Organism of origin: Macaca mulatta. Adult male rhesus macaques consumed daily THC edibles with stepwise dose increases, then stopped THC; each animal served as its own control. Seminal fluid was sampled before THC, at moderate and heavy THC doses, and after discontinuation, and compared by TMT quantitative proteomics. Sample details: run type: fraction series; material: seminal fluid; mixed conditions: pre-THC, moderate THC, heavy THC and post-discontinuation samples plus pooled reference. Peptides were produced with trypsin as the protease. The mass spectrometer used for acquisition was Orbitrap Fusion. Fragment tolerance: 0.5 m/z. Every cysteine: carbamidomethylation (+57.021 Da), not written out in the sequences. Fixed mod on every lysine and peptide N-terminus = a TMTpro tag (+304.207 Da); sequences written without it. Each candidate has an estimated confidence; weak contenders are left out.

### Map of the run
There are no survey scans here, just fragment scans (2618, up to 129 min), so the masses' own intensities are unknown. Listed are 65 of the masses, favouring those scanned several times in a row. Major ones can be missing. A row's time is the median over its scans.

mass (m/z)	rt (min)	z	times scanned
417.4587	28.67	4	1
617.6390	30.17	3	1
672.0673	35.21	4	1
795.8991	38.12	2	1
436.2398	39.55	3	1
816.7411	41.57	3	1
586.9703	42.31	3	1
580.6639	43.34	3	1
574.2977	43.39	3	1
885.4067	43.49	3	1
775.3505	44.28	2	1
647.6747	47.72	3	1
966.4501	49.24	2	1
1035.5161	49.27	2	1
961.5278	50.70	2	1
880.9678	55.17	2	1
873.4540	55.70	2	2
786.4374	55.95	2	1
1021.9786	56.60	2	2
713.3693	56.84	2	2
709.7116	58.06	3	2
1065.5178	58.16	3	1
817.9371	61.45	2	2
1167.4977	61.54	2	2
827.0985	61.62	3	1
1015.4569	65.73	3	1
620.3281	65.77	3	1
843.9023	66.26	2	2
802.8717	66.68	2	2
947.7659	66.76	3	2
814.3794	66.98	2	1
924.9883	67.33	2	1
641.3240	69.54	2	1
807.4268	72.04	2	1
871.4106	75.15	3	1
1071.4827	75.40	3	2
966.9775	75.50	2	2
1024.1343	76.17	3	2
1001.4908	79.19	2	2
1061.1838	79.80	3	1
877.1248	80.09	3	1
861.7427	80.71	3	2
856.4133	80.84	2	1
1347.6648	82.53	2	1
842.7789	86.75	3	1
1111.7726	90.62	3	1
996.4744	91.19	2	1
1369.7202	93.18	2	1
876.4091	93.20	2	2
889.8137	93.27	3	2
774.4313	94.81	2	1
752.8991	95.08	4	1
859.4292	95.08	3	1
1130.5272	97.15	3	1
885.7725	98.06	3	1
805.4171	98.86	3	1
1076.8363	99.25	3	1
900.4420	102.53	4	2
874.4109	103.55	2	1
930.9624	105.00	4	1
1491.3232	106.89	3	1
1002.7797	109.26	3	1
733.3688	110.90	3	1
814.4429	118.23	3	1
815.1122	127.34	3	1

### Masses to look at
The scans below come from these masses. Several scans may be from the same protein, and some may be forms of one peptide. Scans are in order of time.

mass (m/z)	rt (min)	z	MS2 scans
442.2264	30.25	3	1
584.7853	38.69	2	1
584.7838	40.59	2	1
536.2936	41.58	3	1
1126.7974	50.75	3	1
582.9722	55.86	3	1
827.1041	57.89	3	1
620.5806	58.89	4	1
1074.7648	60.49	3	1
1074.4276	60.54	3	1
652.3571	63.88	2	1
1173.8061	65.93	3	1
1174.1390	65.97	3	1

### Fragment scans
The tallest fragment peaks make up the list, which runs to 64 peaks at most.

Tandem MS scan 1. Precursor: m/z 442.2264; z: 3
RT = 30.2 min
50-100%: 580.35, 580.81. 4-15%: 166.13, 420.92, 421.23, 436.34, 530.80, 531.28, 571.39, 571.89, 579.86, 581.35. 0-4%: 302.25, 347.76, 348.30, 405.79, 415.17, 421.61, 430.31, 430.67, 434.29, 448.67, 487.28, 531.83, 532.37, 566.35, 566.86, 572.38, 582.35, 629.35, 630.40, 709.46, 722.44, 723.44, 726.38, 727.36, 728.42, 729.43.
Sequence: RHPDYSVM[Oxidation] 99%
Matched peaks:
| m/z | ion |
|---|---|
| 166.13 | y1 |
| 436.34 | parent-H2O+++ |
| 530.80 | b6++ |
| 571.39 | b7-H2O++ |
| 580.35 | b7++ |

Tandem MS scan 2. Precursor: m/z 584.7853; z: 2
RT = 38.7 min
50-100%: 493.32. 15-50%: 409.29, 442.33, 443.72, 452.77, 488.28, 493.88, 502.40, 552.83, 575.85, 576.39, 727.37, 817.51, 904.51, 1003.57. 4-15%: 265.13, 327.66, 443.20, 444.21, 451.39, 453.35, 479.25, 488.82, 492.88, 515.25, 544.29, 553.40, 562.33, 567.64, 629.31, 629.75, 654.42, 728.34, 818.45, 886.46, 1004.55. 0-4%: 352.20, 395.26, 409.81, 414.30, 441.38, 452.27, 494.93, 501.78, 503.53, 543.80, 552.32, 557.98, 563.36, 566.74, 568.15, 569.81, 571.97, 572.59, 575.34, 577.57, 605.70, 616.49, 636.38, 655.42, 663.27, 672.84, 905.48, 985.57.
Sequence: HPDYSVM[Oxidation] 99%
Matched peaks:
| m/z | ion |
|---|---|
| 265.13 | y2 |
| 352.20 | y3 |
| 409.29 | b4++ |
| 414.30 | a1 |
| 442.33 | b1 |
| 443.20 | b1 isotope |
| 452.77 | b5++ |
| 502.40 | b6++ |
| 515.25 | y4 |
| 575.85 | parent-H2O++ |
| 636.38 | b3-H2O |
| 654.42 | b3 |
| 655.42 | b3 isotope |
| 727.37 | y6 |
| 728.34 | y6 isotope |
| 817.51 | b4 |
| 818.45 | b4 isotope |
| 886.46 | b5-H2O |
| 904.51 | b5 |
| 905.48 | b5 isotope |
| 985.57 | b6-H2O |
| 1003.57 | b6 |
| 1004.55 | b6 isotope |

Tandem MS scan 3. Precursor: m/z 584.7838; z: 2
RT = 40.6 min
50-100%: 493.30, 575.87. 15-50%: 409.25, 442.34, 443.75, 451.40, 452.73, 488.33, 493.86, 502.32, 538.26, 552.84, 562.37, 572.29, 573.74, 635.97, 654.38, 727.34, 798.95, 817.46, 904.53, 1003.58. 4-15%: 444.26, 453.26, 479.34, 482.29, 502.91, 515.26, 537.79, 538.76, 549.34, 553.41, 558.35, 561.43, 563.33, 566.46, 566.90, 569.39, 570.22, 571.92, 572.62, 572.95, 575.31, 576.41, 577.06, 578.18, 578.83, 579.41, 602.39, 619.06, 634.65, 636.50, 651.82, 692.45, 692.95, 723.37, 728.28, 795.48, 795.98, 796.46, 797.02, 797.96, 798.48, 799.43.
The same precursor as scan 2, but 2 min later. The peaks in common include that scan's b1, b3, b4, b5, b6, b6++, y4 and y6.
Sequence: HPDYSVM[Oxidation] 95%
Matched peaks:
| m/z | ion |
|---|---|
| 442.34 | b1 |
| 502.32 | b6++ |
| 515.26 | y4 |
| 575.87 | parent-H2O++ |
| 654.38 | b3 |
| 727.34 | y6 |
| 728.28 | y6 isotope |
| 817.46 | b4 |
| 904.53 | b5 |
| 1003.58 | b6 |

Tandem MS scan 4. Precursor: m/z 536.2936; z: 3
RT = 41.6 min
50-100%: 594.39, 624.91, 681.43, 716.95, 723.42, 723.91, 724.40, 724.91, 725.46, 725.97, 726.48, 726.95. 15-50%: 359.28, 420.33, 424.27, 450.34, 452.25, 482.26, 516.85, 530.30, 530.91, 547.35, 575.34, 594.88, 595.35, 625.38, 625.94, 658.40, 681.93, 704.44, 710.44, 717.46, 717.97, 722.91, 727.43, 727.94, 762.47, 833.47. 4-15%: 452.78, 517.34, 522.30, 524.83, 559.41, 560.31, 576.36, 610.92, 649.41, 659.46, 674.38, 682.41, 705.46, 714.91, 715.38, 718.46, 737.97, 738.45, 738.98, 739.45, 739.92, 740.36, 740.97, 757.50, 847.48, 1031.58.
Sequence: DRVVEESELAR 99%
Matched peaks:
| m/z | ion |
|---|---|
| 359.28 | y3 |
| 420.33 | b1 |
| 452.25 | b5++ |
| 530.30 | parent-H2O+++ |
| 559.41 | b2-NH3 |
| 575.34 | y5 |
| 594.39 | y10++ |
| 624.91 | b8++ |
| 658.40 | b3-NH3 |
| 659.46 | b3-NH3 isotope |
| 681.43 | b9++ |
| 704.44 | y6 |
| 705.46 | y6 isotope |
| 716.95 | b10++ |
| 757.50 | b4-NH3 |
| 833.47 | y7 |
| 1031.58 | y9 |

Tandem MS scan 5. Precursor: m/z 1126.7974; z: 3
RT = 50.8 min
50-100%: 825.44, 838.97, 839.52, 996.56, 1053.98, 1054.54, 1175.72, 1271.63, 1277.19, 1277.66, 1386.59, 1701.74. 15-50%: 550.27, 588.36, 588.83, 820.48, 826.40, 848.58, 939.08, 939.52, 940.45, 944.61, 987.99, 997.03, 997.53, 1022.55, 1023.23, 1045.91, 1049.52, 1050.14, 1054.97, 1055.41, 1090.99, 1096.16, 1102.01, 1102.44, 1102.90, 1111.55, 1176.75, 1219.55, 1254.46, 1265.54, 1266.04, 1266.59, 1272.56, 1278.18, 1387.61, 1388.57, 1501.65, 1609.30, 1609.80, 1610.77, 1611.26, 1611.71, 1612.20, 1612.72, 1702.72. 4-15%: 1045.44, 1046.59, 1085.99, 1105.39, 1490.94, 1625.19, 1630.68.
Sequence: RQCVPTEPCEDAEDDCGNDFQCGTGR with an M+1 precursor 99%
Matched peaks:
| m/z | ion |
|---|---|
| 550.27 | y5 |
| 588.36 | b7++ |
| 825.44 | y7 |
| 826.40 | y7 isotope |
| 838.97 | b11++ |
| 848.58 | b4 |
| 939.08 | b13++ |
| 940.45 | y8 |
| 996.56 | b14++ |
| 1054.54 | y9 |
| 1102.01 | y19++ |
| 1111.55 | y10 |
| 1175.72 | b7 |
| 1176.75 | b7 isotope |
| 1219.55 | b18++ |
| 1254.46 | y11-NH3 |
| 1265.54 | y22++ |
| 1271.63 | y11 |
| 1272.56 | y11 isotope |
| 1277.19 | b19++ |
| 1386.59 | y12 |
| 1387.61 | y12 isotope |
| 1501.65 | y13 |
| 1630.68 | y14 |
| 1701.74 | y15 |
| 1702.72 | y15 isotope |

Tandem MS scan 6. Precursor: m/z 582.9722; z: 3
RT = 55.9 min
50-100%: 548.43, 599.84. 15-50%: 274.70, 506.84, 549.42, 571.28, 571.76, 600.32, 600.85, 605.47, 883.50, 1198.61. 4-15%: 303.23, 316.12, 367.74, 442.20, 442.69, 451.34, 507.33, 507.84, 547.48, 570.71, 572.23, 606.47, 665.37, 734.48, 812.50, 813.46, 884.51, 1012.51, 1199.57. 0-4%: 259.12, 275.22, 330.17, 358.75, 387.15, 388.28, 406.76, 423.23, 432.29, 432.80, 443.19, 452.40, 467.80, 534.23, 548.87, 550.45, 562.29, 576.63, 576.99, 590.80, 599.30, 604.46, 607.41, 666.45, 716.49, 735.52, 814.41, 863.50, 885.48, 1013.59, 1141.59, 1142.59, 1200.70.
Sequence: EACFAEEGPK with an M+1 precursor 99%
Matched peaks:
| m/z | ion |
|---|---|
| 274.70 | y2++ |
| 303.23 | y3++ |
| 367.74 | y4++ |
| 432.29 | y5++ |
| 442.20 | b5++ |
| 451.34 | y1 |
| 452.40 | y1 isotope |
| 506.84 | b6++ |
| 548.43 | y2 |
| 562.29 | b7-H2O++ |
| 571.28 | b7++ |
| 590.80 | b8-H2O++ |
| 599.84 | b8++ |
| 605.47 | y3 |
| 606.47 | y3 isotope |
| 665.37 | b3 |
| 666.45 | b3 isotope |
| 734.48 | y4 |
| 735.52 | y4 isotope |
| 812.50 | b4 |
| 813.46 | b4 isotope |
| 863.50 | y5 |
| 883.50 | b5 |
| 884.51 | b5 isotope |
| 1012.51 | b6 |
| 1013.59 | b6 isotope |
| 1141.59 | b7 |
| 1142.59 | b7 isotope |
| 1198.61 | b8 |
| 1199.57 | b8 isotope |

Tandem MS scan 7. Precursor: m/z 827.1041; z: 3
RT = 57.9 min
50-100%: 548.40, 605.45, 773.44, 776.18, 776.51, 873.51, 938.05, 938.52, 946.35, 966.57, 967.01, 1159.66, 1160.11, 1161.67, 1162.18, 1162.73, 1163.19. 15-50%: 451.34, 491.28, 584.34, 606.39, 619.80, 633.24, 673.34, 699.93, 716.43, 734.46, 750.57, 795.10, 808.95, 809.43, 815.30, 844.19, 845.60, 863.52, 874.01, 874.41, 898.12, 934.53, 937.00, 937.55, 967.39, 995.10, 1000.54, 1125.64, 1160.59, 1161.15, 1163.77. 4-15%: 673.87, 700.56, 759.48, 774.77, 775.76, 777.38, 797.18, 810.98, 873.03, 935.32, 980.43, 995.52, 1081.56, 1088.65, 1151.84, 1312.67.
Sequence: ADDKEACFAEEGPK 99%
Matched peaks:
| m/z | ion |
|---|---|
| 451.34 | y1 |
| 491.28 | b2 |
| 548.40 | y2 |
| 584.34 | b5++ |
| 605.45 | y3 |
| 699.93 | b7++ |
| 716.43 | y4-H2O |
| 734.46 | y4 |
| 773.44 | b8++ |
| 808.95 | b9++ |
| 863.52 | y5 |
| 873.51 | b10++ |
| 934.53 | y6 |
| 937.55 | y11++ |
| 966.57 | b12++ |
| 995.10 | y12++ |
| 1081.56 | y7 |
| 1312.67 | y9 |

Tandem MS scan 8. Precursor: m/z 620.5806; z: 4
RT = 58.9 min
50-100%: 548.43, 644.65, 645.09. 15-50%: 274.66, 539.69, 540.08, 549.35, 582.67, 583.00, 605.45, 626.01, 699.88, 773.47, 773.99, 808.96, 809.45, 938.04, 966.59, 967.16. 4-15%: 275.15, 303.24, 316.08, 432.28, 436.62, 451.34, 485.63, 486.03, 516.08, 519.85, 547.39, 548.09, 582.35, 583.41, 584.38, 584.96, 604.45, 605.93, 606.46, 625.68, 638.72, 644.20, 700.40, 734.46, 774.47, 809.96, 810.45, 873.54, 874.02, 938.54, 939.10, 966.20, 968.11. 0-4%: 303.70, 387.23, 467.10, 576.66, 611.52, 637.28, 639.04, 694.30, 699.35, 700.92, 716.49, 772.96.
Same neutral mass as scan 7, at another charge. Shared peaks include that scan's b8++, b9++, b10++, b12++, y1, y2, y3 and y4.
Sequence: ADDKEACFAEEGPK 99%
Matched peaks:
| m/z | ion |
|---|---|
| 274.66 | y2++ |
| 451.34 | y1 |
| 548.43 | y2 |
| 549.35 | y2 isotope |
| 584.38 | b5++ |
| 605.45 | y3 |
| 625.68 | y11+++ |
| 699.88 | b7++ |
| 716.49 | y4-H2O |
| 734.46 | y4 |
| 773.47 | b8++ |
| 808.96 | b9++ |
| 873.54 | b10++ |
| 966.59 | b12++ |

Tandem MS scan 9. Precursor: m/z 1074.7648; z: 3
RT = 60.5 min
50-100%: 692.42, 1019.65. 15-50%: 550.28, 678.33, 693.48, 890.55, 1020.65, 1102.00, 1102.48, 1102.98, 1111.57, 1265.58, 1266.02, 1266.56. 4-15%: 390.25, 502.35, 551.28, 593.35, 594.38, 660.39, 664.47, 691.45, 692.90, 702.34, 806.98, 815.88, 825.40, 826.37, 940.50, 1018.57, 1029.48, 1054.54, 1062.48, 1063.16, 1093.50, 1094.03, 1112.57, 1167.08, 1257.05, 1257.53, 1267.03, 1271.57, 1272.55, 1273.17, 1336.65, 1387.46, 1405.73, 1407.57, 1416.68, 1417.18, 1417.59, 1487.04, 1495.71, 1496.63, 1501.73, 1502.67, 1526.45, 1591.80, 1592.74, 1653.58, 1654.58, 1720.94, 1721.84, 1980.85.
Sequence: QCVPTEPCEDAEDDCGNDFQCGTGR with an M+1 precursor 99%
Matched peaks:
| m/z | ion |
|---|---|
| 390.25 | y4 |
| 550.28 | y5 |
| 551.28 | y5 isotope |
| 593.35 | b2 |
| 594.38 | b2 isotope |
| 660.39 | y6-H2O |
| 664.47 | a3 |
| 678.33 | y6 |
| 692.42 | b3 |
| 806.98 | y14-H2O++ |
| 815.88 | y14++ |
| 825.40 | y7 |
| 826.37 | y7 isotope |
| 890.55 | b5 |
| 940.50 | y8 |
| 1019.65 | b6 |
| 1020.65 | b6 isotope |
| 1054.54 | y9 |
| 1102.00 | y19++ |
| 1111.57 | y10 |
| 1112.57 | y10 isotope |
| 1265.58 | y22++ |
| 1271.57 | y11 |
| 1336.65 | b20++ |
| 1405.73 | b9 |
| 1407.57 | b21-H2O++ |
| 1416.68 | b21++ |
| 1495.71 | b23++ |
| 1501.73 | y13 |
| 1502.67 | y13 isotope |
| 1591.80 | b11 |
| 1720.94 | b12 |
| 1721.84 | b12 isotope |

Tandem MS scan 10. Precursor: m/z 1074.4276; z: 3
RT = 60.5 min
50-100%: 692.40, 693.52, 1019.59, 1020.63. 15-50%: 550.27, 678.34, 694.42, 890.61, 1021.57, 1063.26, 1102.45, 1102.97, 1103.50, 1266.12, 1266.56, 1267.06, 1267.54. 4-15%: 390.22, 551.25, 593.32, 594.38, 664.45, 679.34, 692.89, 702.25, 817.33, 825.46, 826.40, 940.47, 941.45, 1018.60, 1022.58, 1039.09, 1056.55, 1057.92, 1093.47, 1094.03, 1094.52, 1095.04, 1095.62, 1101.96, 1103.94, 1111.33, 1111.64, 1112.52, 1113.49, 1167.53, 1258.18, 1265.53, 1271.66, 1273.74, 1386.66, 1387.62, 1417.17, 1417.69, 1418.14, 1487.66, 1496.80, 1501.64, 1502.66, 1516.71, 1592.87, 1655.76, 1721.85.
Sequence: QCVPTEPCEDAEDDCGNDFQCGTGR 99%
Matched peaks:
| m/z | ion |
|---|---|
| 390.22 | y4 |
| 550.27 | y5 |
| 551.25 | y5 isotope |
| 593.32 | b2 |
| 594.38 | b2 isotope |
| 664.45 | a3 |
| 678.34 | y6 |
| 692.40 | b3 |
| 825.46 | y7 |
| 826.40 | y7 isotope |
| 890.61 | b5 |
| 940.47 | y8 |
| 941.45 | y8 isotope |
| 1019.59 | b6 |
| 1020.63 | b6 isotope |
| 1101.96 | y19++ |
| 1111.64 | y10 |
| 1265.53 | y22++ |
| 1271.66 | y11 |
| 1386.66 | y12 or y24-NH3++ |
| 1387.62 | b9-H2O |
| 1501.64 | y13 |
| 1502.66 | b10-H2O |

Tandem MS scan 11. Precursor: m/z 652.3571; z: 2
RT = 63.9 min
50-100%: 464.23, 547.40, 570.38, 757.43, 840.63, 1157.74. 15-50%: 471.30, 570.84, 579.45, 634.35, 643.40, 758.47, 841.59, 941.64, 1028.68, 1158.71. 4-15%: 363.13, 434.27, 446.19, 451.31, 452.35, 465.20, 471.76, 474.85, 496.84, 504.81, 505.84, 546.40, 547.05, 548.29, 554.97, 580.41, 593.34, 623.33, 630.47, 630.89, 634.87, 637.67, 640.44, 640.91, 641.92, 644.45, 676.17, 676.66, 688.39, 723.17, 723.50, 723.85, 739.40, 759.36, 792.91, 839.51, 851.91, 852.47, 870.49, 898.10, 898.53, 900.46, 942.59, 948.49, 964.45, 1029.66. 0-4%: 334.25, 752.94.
Sequence: ELPPVTSEQ 99%
Matched peaks:
| m/z | ion |
|---|---|
| 363.13 | y3 |
| 434.27 | b1 |
| 446.19 | y4-H2O |
| 464.23 | y4 |
| 465.20 | y4 isotope |
| 547.40 | b2 |
| 548.29 | b2 isotope |
| 643.40 | parent-H2O++ |
| 644.45 | b3 |
| 723.50 | b4-H2O |
| 739.40 | y7-H2O |
| 757.43 | y7 |
| 758.47 | y7 isotope |
| 840.63 | b5 |
| 841.59 | b5 isotope |
| 852.47 | y8-H2O |
| 870.49 | y8 |
| 941.64 | b6 |
| 942.59 | b6 isotope |
| 1028.68 | b7 |
| 1029.66 | b7 isotope |
| 1157.74 | b8 |
| 1158.71 | b8 isotope |

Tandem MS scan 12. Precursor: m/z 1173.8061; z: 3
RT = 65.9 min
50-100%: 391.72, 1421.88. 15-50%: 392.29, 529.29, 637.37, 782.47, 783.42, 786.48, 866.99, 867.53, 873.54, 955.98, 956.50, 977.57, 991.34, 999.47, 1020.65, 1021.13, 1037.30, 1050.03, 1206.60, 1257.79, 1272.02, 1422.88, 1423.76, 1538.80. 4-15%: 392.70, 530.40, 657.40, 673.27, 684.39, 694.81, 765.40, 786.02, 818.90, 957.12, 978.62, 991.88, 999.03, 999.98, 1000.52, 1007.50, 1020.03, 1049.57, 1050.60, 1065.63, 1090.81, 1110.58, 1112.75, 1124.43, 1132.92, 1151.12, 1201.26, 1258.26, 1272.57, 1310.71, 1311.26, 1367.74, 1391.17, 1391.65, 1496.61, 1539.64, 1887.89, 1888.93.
Sequence: LLCNGDNDCGDFSDEDDCESDPRPPCR 90%
Matched peaks:
| m/z | ion |
|---|---|
| 391.72 | y6++ |
| 529.29 | y4 |
| 530.40 | y4 isotope |
| 637.37 | y10++ |
| 694.81 | y11++ |
| 765.40 | y6-NH3 |
| 782.47 | y6 |
| 977.57 | b6 |
| 978.62 | b6 isotope |
| 991.34 | y16++ or y25-H2O+++ |
| 999.98 | b15-H2O++ |
| 1124.43 | b17++ |
| 1206.60 | b8 |
| 1272.02 | y21++ |
| 1538.80 | b11 |
| 1539.64 | b11 isotope |
| 1887.89 | b14 |
| 1888.93 | b14 isotope |

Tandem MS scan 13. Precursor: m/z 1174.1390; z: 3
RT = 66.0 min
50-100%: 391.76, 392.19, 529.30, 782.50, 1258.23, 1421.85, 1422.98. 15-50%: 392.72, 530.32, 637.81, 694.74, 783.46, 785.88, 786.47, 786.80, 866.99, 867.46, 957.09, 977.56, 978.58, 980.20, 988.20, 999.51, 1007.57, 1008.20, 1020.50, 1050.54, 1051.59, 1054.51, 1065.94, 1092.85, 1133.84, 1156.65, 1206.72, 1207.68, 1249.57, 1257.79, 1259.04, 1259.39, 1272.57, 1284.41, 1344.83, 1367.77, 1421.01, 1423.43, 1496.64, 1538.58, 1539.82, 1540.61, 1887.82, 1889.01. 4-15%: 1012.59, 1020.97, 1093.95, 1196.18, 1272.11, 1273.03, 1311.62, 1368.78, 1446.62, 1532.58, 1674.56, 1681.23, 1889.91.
Sequence: LLCNGDNDCGDFSDEDDCESDPRPPCR with an M+1 precursor 25% or LLCN[Deamidated]GDNDCGDFSDEDDCESDPRPPCR 10%
Matched peaks for the leading candidate:
| m/z | ion |
|---|---|
| 391.76 | y6++ |
| 529.30 | y4 |
| 530.32 | y4 isotope |
| 782.50 | y6 |
| 783.46 | y6 isotope |
| 977.56 | b6 |
| 978.58 | b6 isotope |
| 1206.72 | b8 |
| 1207.68 | b8 isotope |
| 1272.11 | y21++ |
| 1538.58 | b11 |
| 1887.82 | b14 |
| 1889.01 | b14 isotope |

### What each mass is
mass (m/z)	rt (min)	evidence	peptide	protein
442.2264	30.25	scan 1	RHPDYSVM[Oxidation]	ALB
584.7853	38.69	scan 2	HPDYSVM[Oxidation]	ALB
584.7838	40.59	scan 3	HPDYSVM[Oxidation]	ALB
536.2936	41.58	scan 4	DRVVEESELAR	Complement component C9 (F7GRY2)
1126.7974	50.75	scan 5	RQCVPTEPCEDAEDDCGNDFQCGTGR with an M+1 precursor	Complement component C9 (F7GRY2)
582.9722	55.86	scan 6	EACFAEEGPK with an M+1 precursor	ALB
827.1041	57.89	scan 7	ADDKEACFAEEGPK	ALB
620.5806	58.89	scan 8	ADDKEACFAEEGPK	ALB
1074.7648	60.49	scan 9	QCVPTEPCEDAEDDCGNDFQCGTGR with an M+1 precursor	Complement component C9 (F7GRY2)
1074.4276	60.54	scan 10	QCVPTEPCEDAEDDCGNDFQCGTGR	Complement component C9 (F7GRY2)
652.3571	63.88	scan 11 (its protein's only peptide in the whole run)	ELPPVTSEQ	SLC2A5 (rests on one peptide)
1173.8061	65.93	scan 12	LLCNGDNDCGDFSDEDDCESDPRPPCR	Complement component C9 (F7GRY2)
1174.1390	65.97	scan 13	LLCNGDNDCGDFSDEDDCESDPRPPCR with an M+1 precursor (only a guess)	Complement component C9 (F7GRY2), if the peptide is right

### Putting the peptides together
- Scans 1, 2, 3, 6, 7 and 8: 4 peptides of Albumin (ALB, Q28522). These scans cover residues 353-360 and 577-590 of its 600 residues.
- Scans 4, 5, 9, 10 and 12: 4 peptides of Complement component C9 (C9, F7GRY2). These scans cover residues 86-111 and 117-154 of its 561 residues. Scan 13 may belong here too.